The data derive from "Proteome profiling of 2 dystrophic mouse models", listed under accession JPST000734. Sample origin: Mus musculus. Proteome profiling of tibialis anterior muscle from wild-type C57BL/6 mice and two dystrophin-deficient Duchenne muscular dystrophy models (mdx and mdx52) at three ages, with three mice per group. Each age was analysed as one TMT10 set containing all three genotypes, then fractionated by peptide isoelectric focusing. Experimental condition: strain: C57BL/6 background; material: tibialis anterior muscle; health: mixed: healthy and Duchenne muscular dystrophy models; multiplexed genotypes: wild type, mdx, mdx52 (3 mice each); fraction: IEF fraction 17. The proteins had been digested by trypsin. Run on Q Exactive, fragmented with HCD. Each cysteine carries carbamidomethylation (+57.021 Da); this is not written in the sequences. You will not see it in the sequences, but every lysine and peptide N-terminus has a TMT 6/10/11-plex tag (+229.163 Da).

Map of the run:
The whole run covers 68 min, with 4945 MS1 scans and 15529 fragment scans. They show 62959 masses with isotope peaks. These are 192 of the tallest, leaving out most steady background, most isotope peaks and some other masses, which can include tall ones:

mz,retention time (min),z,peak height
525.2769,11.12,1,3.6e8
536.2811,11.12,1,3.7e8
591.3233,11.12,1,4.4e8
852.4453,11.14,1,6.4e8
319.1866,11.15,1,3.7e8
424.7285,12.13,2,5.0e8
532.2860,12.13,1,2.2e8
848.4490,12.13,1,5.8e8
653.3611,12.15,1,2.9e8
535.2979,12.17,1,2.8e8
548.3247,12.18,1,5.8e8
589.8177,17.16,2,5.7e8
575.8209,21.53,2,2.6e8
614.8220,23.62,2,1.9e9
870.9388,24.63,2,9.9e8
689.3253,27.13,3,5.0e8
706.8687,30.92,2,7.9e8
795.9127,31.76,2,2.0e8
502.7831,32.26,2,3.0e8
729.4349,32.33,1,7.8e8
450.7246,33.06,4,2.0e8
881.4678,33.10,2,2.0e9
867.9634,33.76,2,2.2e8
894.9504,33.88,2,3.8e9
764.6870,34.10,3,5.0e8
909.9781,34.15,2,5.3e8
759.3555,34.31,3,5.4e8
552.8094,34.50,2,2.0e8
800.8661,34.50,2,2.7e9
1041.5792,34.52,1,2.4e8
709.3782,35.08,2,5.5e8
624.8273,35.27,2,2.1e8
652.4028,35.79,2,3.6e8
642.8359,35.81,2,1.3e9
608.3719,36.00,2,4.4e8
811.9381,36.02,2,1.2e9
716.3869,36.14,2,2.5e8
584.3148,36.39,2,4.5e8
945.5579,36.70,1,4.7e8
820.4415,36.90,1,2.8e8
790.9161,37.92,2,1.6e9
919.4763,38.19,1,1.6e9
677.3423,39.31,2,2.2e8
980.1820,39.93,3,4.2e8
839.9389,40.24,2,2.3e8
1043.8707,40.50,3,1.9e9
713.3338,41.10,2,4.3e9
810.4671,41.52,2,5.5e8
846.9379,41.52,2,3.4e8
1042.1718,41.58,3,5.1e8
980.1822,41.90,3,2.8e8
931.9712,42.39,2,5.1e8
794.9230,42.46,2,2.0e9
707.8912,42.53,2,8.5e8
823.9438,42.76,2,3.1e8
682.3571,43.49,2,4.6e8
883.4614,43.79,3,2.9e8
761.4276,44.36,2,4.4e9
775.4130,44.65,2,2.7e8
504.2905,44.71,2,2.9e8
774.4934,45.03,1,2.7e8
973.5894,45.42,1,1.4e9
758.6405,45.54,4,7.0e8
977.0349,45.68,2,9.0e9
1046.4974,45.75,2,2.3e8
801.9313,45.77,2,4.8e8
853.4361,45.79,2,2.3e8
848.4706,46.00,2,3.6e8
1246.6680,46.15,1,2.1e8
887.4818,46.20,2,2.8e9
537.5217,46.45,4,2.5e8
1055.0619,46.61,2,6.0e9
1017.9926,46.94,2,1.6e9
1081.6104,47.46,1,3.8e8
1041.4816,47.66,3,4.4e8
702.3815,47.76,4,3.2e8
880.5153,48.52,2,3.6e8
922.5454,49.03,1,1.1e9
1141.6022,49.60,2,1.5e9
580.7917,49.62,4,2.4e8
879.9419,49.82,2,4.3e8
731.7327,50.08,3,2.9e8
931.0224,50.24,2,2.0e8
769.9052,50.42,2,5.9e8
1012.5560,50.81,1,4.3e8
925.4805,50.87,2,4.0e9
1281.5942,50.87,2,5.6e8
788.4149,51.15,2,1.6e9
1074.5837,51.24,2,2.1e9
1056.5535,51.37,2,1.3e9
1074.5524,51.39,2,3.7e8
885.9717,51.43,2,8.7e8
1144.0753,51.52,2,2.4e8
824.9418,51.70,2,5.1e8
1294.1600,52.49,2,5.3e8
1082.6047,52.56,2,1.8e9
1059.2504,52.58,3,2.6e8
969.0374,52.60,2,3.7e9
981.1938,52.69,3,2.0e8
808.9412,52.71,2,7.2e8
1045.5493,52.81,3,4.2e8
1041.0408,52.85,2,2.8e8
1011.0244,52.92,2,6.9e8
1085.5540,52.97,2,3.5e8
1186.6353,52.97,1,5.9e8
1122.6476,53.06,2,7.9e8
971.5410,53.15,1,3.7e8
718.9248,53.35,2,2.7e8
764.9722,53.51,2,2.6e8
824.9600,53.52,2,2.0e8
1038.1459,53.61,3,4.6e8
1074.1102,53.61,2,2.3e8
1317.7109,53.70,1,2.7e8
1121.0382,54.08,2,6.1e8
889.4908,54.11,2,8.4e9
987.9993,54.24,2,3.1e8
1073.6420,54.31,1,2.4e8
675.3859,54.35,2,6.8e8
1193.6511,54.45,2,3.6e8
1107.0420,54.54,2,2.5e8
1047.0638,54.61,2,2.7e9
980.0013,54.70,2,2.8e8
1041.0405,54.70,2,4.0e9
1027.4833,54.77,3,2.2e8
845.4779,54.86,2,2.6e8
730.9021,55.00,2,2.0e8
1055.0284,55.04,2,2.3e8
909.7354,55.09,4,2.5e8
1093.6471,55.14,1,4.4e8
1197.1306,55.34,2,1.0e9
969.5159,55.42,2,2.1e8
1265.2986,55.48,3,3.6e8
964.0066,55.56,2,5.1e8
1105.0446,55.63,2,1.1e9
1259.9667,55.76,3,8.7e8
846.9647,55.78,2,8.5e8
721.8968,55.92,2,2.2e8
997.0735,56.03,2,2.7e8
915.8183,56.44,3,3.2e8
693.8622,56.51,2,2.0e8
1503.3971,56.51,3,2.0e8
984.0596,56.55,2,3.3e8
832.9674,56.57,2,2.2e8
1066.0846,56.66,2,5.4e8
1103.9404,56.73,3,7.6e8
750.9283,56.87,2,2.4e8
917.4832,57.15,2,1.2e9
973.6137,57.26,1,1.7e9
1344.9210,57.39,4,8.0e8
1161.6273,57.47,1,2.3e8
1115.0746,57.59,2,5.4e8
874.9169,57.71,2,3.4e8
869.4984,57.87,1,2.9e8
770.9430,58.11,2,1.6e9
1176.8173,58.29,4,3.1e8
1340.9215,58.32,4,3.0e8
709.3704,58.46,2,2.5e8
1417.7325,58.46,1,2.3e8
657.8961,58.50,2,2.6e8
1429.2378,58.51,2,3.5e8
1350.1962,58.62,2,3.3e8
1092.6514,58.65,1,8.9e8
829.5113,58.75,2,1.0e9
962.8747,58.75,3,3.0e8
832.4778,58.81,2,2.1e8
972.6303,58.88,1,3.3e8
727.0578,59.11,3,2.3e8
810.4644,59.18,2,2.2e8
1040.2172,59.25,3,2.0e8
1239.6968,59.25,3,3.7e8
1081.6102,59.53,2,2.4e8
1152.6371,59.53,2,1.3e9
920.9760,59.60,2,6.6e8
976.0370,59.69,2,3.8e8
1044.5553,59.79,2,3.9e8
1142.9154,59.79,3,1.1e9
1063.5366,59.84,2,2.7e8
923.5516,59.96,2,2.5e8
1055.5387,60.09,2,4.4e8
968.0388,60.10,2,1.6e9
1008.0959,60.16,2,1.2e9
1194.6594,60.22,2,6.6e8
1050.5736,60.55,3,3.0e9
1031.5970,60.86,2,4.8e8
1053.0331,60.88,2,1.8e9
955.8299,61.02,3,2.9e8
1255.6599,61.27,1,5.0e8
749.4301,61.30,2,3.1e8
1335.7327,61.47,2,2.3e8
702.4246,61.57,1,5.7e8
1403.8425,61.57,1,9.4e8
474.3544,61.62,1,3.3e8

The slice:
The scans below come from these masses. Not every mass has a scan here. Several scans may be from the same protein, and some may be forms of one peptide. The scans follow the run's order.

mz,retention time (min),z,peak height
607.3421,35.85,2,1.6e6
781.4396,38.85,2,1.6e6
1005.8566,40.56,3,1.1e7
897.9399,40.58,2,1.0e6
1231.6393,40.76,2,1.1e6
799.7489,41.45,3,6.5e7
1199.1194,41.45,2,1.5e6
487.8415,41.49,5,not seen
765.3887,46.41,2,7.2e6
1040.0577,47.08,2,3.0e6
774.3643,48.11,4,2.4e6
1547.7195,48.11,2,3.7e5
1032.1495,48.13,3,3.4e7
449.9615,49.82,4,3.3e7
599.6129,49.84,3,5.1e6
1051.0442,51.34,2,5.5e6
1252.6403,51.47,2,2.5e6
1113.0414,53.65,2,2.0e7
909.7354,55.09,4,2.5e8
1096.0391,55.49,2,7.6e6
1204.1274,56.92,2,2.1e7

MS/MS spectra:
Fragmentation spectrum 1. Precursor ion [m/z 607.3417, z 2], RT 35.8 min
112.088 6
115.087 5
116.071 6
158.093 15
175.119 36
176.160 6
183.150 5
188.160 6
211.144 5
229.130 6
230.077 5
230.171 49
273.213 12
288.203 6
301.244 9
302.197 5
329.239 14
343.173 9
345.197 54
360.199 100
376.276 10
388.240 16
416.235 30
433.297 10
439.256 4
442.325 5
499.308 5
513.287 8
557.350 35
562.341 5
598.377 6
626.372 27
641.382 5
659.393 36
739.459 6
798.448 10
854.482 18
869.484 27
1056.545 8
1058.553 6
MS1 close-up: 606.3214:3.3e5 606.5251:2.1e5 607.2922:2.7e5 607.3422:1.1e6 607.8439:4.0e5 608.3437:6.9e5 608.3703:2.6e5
Annotated peaks: {"112.09": "immonium R-NH3", "158.09": "y1-NH3", "175.12": "y1", "183.15": "internal PL-CO", "211.14": "internal PL", "229.13": "y2-NH3", "230.08": "internal DGG", "230.17": "cleaved tag", "343.17": "y4-NH3", "345.20": "b1", "360.20": "y4", "388.24": "a2", "416.24": "b2", "439.26": "internal PLLD", "513.29": "b3", "598.38": "a4", "626.37": "b4", "739.46": "b5", "798.45": "y8", "854.48": "b6", "869.48": "y9"}
Best candidate: DAPLLDGGAR, 99%

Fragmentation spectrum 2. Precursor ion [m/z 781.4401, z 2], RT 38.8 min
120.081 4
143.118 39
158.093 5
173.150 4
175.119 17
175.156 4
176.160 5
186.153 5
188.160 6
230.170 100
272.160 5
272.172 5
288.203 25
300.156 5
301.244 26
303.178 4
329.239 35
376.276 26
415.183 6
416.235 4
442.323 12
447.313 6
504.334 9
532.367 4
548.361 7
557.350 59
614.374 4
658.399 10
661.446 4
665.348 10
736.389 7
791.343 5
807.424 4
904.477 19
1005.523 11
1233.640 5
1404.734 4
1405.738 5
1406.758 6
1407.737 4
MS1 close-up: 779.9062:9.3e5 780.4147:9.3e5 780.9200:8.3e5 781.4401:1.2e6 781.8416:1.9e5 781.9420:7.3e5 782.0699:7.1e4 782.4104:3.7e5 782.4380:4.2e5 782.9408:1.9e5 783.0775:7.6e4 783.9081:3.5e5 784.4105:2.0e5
Annotated peaks: {"230.17": "cleaved tag", "301.24": "a1", "329.24": "b1", "376.28": "y1", "442.32": "b2", "557.35": "b3", "658.40": "b4", "665.35": "y3", "736.39": "y4", "807.42": "y5", "904.48": "y6", "1005.52": "y7", "1233.64": "y9"}
Best candidate: VLDTPAACQ(+0.98)K, 98%

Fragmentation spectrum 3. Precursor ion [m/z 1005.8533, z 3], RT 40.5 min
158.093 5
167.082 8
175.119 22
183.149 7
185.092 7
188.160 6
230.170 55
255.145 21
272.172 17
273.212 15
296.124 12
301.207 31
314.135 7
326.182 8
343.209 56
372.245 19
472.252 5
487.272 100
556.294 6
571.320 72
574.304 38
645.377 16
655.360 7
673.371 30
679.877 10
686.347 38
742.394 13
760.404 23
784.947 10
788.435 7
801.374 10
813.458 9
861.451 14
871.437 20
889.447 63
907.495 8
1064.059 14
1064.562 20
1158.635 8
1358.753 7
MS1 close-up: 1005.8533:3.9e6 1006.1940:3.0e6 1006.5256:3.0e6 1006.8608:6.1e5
Annotated peaks: {"158.09": "y1-NH3", "167.08": "internal PS-H2O", "175.12": "y1", "185.09": "internal PS", "230.17": "cleaved tag", "255.15": "y2-NH3", "272.17": "y2", "273.21": "a1", "296.12": "internal SEP-H2O", "301.21": "b1", "314.14": "internal SEP", "326.18": "y3-NH3", "343.21": "y3", "372.25": "b2", "472.25": "y4", "487.27": "b3", "556.29": "b4-H2O", "571.32": "y5", "574.30": "b4", "645.38": "a5", "655.36": "b5-H2O", "673.37": "b5", "679.88": "y10++", "686.35": "y6", "742.39": "b6-H2O", "760.40": "b6", "784.95": "y12++", "801.37": "y7", "813.46": "y13++", "861.45": "a7", "871.44": "b7-H2O", "889.45": "b7", "907.50": "y15++", "1064.06": "y18++", "1064.56": "y18++ isotope", "1158.64": "y8", "1358.75": "y10"}
Best candidate: AADSVSEPSESTGPITVKDDVEAPR, 99%

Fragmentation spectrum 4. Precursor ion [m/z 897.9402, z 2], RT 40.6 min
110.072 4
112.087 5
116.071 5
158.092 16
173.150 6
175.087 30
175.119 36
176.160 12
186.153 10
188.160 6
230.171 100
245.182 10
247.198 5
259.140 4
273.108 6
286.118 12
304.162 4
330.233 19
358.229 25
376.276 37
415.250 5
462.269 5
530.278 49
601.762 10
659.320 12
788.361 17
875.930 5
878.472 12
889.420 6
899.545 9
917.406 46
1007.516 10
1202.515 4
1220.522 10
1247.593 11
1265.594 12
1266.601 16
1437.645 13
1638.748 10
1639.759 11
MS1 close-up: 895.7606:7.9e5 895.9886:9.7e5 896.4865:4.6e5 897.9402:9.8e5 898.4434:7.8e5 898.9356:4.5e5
Annotated peaks: {"112.09": "immonium R-NH3", "158.09": "y1-NH3", "175.12": "y1", "230.17": "cleaved tag", "259.14": "y2-NH3", "330.23": "a1", "358.23": "b1", "415.25": "b2", "462.27": "y4", "530.28": "b3", "659.32": "b4", "788.36": "b5", "878.47": "y7", "889.42": "prec-NH3++", "917.41": "b6", "1007.52": "y8", "1202.52": "b8-H2O", "1220.52": "b8", "1247.59": "y10-H2O", "1265.59": "y10", "1266.60": "y10 isotope", "1437.65": "y12"}
Best candidate: QGDEEEW(+15.99)TIVSTR, 75%

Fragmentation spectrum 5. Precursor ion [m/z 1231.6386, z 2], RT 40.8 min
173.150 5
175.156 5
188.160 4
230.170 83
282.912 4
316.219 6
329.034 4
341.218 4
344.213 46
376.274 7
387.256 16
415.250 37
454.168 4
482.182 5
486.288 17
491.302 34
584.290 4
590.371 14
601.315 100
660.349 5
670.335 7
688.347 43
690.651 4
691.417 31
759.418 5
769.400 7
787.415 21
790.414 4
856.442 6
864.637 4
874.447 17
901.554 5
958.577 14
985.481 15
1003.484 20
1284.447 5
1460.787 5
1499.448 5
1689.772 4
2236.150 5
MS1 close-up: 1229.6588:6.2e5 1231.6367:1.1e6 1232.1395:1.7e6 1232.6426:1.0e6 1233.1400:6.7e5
Annotated peaks: {"230.17": "cleaved tag", "316.22": "a1", "344.21": "b1", "387.26": "a2", "415.25": "b2", "486.29": "b3", "491.30": "y2", "584.29": "b4-NH3", "590.37": "y3", "601.32": "b4", "660.35": "a5", "670.34": "b5-H2O", "688.35": "b5", "691.42": "y4", "759.42": "a6", "769.40": "b6-H2O", "787.42": "b6", "856.44": "b7-H2O", "874.45": "b7", "901.55": "y6", "958.58": "y7", "985.48": "b8-H2O", "1003.48": "b8"}
Best candidate: NAADSVSEPSESTGPITVKD, 99%

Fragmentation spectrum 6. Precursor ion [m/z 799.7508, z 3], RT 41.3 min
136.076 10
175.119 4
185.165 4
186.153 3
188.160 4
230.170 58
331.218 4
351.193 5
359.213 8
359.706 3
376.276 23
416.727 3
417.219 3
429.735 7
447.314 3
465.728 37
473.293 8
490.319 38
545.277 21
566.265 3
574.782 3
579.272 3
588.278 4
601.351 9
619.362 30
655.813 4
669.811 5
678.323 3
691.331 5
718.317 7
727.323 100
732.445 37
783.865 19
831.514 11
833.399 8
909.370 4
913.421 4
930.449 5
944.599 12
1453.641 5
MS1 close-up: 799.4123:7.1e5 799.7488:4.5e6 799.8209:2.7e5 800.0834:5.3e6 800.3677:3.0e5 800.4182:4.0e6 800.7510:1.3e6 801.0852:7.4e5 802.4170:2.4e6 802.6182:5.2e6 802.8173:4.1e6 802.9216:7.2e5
Annotated peaks: {"136.08": "immonium Y", "230.17": "cleaved tag", "331.22": "a1", "351.19": "b4++", "359.21": "b1", "376.28": "y1", "465.73": "b6++", "473.29": "y2-NH3", "490.32": "y2", "545.28": "b3", "579.27": "b9-H2O++", "588.28": "b9++", "601.35": "y3-H2O", "619.36": "y3", "669.81": "b10++", "718.32": "b11-H2O++", "727.32": "b11++", "732.45": "y4", "783.87": "b12++", "831.51": "y5", "833.40": "b13++", "913.42": "b6-NH3", "930.45": "b6", "944.60": "y6", "1453.64": "b11"}
Best candidate: EADRNDSGTYDLVLENK, 99%

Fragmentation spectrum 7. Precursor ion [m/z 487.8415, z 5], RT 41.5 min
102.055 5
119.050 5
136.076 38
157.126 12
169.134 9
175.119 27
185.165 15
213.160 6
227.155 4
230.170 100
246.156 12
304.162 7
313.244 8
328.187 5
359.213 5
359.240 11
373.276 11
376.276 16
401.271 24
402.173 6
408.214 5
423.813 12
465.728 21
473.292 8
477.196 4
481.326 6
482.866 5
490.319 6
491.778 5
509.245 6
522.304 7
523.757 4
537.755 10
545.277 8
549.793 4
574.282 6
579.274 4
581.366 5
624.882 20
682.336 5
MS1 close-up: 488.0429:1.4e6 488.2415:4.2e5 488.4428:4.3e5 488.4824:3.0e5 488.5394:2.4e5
Relative to scan 6, this peptide measures about 37.94 Da heavier. Shared peaks include that scan's b1, b3, b6++, y1 and y2.
Annotated peaks: {"102.06": "immonium E", "136.08": "immonium Y", "230.17": "cleaved tag", "328.19": "internal DLV", "359.21": "b1", "376.28": "y1", "408.21": "b5++", "465.73": "b6++", "473.29": "y2-NH3", "490.32": "y2", "491.78": "y6++", "509.25": "b7++", "537.76": "b8++", "545.28": "b3", "579.27": "b9-H2O++"}
Best candidate: EADRNDSGTYDLVLENK, carrying a calcium ion in place of two protons (+37.947 Da) at an undetermined site, 90%

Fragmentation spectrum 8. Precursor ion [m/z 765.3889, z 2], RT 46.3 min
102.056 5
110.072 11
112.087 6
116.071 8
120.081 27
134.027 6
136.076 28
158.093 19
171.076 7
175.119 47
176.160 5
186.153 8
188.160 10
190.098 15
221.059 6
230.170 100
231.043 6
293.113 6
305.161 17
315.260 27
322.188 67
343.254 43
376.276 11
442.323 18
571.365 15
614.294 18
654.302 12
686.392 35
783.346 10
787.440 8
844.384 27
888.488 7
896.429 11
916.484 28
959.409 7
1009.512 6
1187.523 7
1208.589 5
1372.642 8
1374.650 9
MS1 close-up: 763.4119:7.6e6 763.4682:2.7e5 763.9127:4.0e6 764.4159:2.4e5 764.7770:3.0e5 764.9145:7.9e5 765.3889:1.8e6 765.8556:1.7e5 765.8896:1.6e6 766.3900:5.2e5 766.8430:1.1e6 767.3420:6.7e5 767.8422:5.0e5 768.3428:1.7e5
Annotated peaks: {"102.06": "immonium E", "112.09": "immonium R-NH3", "120.08": "immonium F", "136.08": "immonium Y", "158.09": "y1-NH3", "175.12": "y1", "230.17": "cleaved tag", "293.11": "internal EY", "305.16": "y2-NH3", "315.26": "a1", "322.19": "y2", "343.25": "b1", "442.32": "b2", "571.37": "b3", "614.29": "y4", "686.39": "b4", "787.44": "b5", "844.38": "y6", "888.49": "a6", "916.48": "b6", "959.41": "y7", "1187.52": "y9", "1208.59": "b8"}
Best candidate: LVEN(+0.98)TEYEFR, 99%

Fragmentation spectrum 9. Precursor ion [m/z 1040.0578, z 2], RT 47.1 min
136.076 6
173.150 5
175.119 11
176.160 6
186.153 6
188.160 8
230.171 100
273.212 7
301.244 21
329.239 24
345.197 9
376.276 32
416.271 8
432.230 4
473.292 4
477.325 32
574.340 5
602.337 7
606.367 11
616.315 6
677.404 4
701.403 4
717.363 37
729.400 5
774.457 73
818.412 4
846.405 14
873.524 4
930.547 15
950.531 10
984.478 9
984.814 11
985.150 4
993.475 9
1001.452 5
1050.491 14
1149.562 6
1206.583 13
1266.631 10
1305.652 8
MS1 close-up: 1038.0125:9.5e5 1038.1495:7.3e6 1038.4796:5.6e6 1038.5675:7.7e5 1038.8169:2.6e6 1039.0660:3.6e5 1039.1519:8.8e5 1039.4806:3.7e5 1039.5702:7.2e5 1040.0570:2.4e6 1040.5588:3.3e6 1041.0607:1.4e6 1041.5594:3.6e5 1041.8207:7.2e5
Annotated peaks: {"230.17": "cleaved tag", "301.24": "a1", "329.24": "b1", "376.28": "y1", "416.27": "b2", "473.29": "b3", "477.33": "y2", "574.34": "a4", "602.34": "b4", "606.37": "y3", "677.40": "y4", "717.36": "b5", "774.46": "y5", "818.41": "a6", "846.41": "b6", "873.52": "y6", "930.55": "y7", "993.48": "b7", "1050.49": "b8", "1149.56": "b9", "1206.58": "b10", "1305.65": "b11"}
Best candidate: VSGEN(+0.98)EFGVGVPAETK, 99%

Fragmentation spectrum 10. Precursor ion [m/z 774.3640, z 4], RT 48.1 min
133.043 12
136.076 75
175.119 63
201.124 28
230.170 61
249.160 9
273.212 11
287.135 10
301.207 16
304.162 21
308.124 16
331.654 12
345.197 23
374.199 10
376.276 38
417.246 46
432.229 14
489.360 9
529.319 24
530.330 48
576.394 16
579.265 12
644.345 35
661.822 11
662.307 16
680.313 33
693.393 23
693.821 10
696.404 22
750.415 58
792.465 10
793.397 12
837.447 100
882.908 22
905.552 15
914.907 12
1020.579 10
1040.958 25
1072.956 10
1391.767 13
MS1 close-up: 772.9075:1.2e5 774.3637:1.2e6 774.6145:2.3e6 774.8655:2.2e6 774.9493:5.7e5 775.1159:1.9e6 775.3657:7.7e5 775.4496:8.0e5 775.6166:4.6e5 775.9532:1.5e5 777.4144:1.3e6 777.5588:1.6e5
Annotated peaks: {"133.04": "immonium C(cam)", "136.08": "immonium Y", "175.12": "y1", "201.12": "internal IS", "230.17": "cleaved tag", "287.14": "y2-NH3", "304.16": "y2", "308.12": "internal SGY", "345.20": "b1", "417.25": "y3", "432.23": "b2", "530.33": "y4", "579.27": "b3", "662.31": "b4-H2O", "680.31": "b4", "693.39": "y5", "693.82": "b9++", "750.42": "y6", "793.40": "b5", "837.45": "y7", "914.91": "b13++", "1072.96": "b17++"}
Best candidate: DSM(+15.99)TLCW(+3.99)SRPETDGGSDISGYIIER, 85%

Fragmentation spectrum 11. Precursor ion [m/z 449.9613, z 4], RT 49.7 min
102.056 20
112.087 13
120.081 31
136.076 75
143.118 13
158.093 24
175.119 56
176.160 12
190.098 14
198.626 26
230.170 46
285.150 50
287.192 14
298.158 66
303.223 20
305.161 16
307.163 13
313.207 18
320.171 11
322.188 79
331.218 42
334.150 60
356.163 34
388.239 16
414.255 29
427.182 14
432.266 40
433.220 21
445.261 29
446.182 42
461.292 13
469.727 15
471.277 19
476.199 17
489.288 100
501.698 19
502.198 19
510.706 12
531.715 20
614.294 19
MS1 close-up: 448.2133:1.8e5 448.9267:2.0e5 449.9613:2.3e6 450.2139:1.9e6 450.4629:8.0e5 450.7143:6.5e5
Annotated peaks: {"102.06": "immonium E", "112.09": "immonium R-NH3", "120.08": "immonium F", "136.08": "immonium Y", "158.09": "y1-NH3", "175.12": "y1", "230.17": "cleaved tag", "303.22": "a1", "305.16": "y2-NH3", "322.19": "y2", "331.22": "b1", "414.26": "b2-H2O", "432.27": "b2", "433.22": "y3-H2O", "461.29": "a3", "471.28": "b3-H2O", "476.20": "y7++", "489.29": "b3", "531.72": "y8-H2O++", "614.29": "y4"}
Best candidate: TTGLDEGLEYEFR, carrying a calcium ion in place of two protons (+37.947 Da) at an undetermined site, 90%

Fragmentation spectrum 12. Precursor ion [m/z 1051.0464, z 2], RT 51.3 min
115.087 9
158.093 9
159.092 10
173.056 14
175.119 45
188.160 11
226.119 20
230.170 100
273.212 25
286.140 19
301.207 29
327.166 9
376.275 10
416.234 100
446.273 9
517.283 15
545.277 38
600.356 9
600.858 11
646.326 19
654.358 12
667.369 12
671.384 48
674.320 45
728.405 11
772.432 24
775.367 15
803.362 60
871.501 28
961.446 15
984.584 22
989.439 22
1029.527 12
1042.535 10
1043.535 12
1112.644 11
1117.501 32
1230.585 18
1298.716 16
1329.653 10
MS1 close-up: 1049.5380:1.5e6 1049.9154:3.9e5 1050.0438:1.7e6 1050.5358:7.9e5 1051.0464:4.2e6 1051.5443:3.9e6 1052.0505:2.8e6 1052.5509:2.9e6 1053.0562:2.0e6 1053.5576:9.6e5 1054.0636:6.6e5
Annotated peaks: {"158.09": "y1-NH3", "159.09": "immonium W", "175.12": "y1", "226.12": "internal PQ", "230.17": "cleaved tag", "273.21": "a1", "301.21": "b1", "327.17": "internal TPQ", "416.23": "b2", "446.27": "y4", "517.28": "a3", "545.28": "b3", "646.33": "a4", "654.36": "y6-NH3", "671.38": "y6", "674.32": "b4", "772.43": "y7", "775.37": "a5", "803.36": "b5", "871.50": "y8", "961.45": "a6", "984.58": "y9", "989.44": "b6", "1042.54": "prec-NH3++", "1112.64": "y10", "1117.50": "b7", "1230.59": "b8", "1298.72": "y11", "1329.65": "b9"}
Best candidate: ADEEEWQIVTPQTGLR, 99%

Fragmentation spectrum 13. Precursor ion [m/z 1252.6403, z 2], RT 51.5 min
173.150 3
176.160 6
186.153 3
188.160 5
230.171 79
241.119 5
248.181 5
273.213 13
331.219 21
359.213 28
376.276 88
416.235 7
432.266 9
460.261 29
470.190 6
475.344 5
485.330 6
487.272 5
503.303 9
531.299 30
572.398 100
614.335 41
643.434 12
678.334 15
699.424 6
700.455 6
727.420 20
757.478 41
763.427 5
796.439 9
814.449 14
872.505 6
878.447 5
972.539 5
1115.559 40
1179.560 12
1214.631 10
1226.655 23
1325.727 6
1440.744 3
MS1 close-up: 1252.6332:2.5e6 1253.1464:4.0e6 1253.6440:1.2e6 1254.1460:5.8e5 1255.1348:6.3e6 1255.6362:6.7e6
Annotated peaks: {"230.17": "cleaved tag", "241.12": "internal PE(+14.02)", "331.22": "a1", "359.21": "b1", "376.28": "y1", "432.27": "a2", "460.26": "b2", "470.19": "internal PE(+14.02)ND", "475.34": "y2", "503.30": "a3", "531.30": "b3", "572.40": "y3", "614.34": "b4-CH4SO", "643.43": "y4", "678.33": "b4", "700.46": "y5", "727.42": "b5-CH4SO", "757.48": "y6", "814.45": "b6-CH4SO", "872.51": "y7", "878.45": "b6", "1115.56": "b8-CH4SO", "1179.56": "b8", "1214.63": "b9-CH4SO", "1226.66": "y10", "1325.73": "y11", "1440.74": "y12"}
Best candidate: ETAM(+15.99)LSWDVPE(+14.02)NDGGAPVK, 85%

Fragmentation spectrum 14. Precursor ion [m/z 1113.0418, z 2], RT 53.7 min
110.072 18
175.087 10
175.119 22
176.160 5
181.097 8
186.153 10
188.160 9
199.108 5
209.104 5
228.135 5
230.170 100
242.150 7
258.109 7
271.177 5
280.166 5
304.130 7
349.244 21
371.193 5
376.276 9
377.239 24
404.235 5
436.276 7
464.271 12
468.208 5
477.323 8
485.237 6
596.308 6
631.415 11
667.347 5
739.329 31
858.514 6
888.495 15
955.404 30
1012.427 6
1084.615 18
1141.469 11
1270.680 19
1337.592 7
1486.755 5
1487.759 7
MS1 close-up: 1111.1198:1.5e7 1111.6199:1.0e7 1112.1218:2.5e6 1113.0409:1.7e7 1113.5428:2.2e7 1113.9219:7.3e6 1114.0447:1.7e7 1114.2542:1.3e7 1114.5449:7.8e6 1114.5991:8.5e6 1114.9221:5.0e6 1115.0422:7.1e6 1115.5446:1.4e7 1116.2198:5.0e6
Annotated peaks: {"175.12": "y1", "181.10": "internal PT-H2O", "199.11": "internal PT", "230.17": "cleaved tag", "271.18": "y2-NH3", "304.13": "internal TW(+15.99)", "349.24": "a1", "377.24": "b1", "436.28": "a2", "464.27": "b2", "596.31": "a3", "739.33": "b4", "888.50": "y7", "955.40": "b6", "1012.43": "b7", "1084.62": "y9", "1141.47": "b8", "1270.68": "y11", "1337.59": "b10", "1486.76": "y13", "1487.76": "y13 isotope"}
Best candidate: FSCDTDGEPVPTVTW(+15.99)LR, 50%; FSCDTDGEPVP(+15.99)TVTWLR, 25%
The doubt is over which residue is modified.

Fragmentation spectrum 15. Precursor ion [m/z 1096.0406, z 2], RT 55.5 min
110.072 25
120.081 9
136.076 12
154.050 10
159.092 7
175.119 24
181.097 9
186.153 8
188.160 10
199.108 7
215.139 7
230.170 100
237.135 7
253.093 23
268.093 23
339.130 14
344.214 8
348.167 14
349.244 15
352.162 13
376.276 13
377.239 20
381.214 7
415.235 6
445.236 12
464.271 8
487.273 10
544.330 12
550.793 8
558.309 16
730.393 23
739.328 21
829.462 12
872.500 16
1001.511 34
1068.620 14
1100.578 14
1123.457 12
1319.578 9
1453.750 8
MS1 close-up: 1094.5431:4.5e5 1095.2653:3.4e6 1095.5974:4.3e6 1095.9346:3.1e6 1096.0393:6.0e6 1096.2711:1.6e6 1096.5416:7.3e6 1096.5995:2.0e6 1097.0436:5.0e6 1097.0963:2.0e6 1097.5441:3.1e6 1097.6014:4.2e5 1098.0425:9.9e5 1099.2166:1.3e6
Annotated peaks: {"120.08": "immonium F", "159.09": "immonium W", "175.12": "y1", "230.17": "cleaved tag", "349.24": "a1", "377.24": "b1", "464.27": "b2", "558.31": "y4-NH3", "739.33": "b4", "872.50": "y7", "1068.62": "y9", "1123.46": "b8", "1319.58": "b10"}
Best candidate: FSCDTD(-18.01)GEPVPTVTWLR, 30%; FSCDTDGE(-18.01)PVPTVTWLR, 5%
The doubt is over which residue is modified.

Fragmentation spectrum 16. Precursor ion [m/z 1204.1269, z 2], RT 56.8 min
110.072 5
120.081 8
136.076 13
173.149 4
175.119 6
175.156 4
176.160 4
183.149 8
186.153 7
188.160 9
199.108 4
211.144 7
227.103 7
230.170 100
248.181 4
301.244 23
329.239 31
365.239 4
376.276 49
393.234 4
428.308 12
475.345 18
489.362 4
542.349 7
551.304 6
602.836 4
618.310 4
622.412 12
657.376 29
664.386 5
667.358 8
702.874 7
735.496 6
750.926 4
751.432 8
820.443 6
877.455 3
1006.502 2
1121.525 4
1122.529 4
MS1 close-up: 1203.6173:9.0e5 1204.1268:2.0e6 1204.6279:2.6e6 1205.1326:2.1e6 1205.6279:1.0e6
Annotated peaks: {"120.08": "immonium F", "136.08": "immonium Y", "230.17": "cleaved tag", "301.24": "a1", "329.24": "b1", "376.28": "y1", "428.31": "b2", "475.35": "y2", "542.35": "b3", "622.41": "y3", "657.38": "b4", "735.50": "y4", "820.44": "b5", "877.46": "b6", "1006.50": "b7", "1121.53": "b8", "1122.53": "b8 isotope"}
Best candidate: VVNDYGEDSSYAE(+14.02)LFVK, 80%

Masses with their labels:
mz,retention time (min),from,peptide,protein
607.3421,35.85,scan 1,DAPLLDGGAR,Ttn
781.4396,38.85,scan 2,VLDTPAACQ(+0.98)K,Ttn
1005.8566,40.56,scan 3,AADSVSEPSESTGPITVKDDVEAPR,Ttn
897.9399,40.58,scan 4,QGDEEEW(+15.99)TIVSTR (uncertain),"Ttn, if the peptide is right"
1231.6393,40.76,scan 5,NAADSVSEPSESTGPITVKD,Ttn
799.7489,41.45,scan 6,EADRNDSGTYDLVLENK,Ttn
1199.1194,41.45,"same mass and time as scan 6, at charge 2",EADRNDSGTYDLVLENK,Ttn
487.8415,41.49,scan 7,EADRNDSGTYDLVLENK with a calcium ion in place of two protons (+37.947 Da); the site is not settled,Ttn
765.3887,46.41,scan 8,LVEN(+0.98)TEYEFR,Ttn
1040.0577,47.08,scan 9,VSGEN(+0.98)EFGVGVPAETK,Ttn
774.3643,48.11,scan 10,DSM(+15.99)TLCW(+3.99)SRPETDGGSDISGYIIER,Ttn
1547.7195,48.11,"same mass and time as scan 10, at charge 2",DSM(+15.99)TLCW(+3.99)SRPETDGGSDISGYIIER,Ttn
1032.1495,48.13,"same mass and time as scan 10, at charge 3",DSM(+15.99)TLCW(+3.99)SRPETDGGSDISGYIIER,Ttn
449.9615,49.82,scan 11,"TTGLDEGLEYEFR, carrying a calcium ion in place of two protons (+37.947 Da) at an undetermined site",Ttn
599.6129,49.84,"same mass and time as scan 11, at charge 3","TTGLDEGLEYEFR plus a calcium ion in place of two protons (+37.947 Da), site not determined",Ttn
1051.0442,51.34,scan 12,ADEEEWQIVTPQTGLR,Ttn
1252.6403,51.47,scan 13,ETAM(+15.99)LSWDVPE(+14.02)NDGGAPVK,Ttn
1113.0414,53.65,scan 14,FSCDTDGEPVPTVTW(+15.99)LR (only a guess),"Ttn, if the peptide is right"
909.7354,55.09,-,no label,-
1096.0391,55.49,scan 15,FSCDTD(-18.01)GEPVPTVTWLR (only a guess),"Ttn, if the peptide is right"
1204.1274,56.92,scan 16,VVNDYGEDSSYAE(+14.02)LFVK (uncertain),"Ttn, if the peptide is right"

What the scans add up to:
- Scans 1, 2, 3, 5, 6, 7, 8, 9, 10, 11, 12 and 13: 11 peptides of Titin (Ttn, A2ASS6). These scans cover residues 25750-25765, 26355-26367, 27552-27577, 27786-27810, 28081-28099, 28140-28155, 29151-29160, 30259-30268, 30397-30406 and 31985-32001 of its 35213 residues. Scans 4, 14, 15 and 16 may belong here too.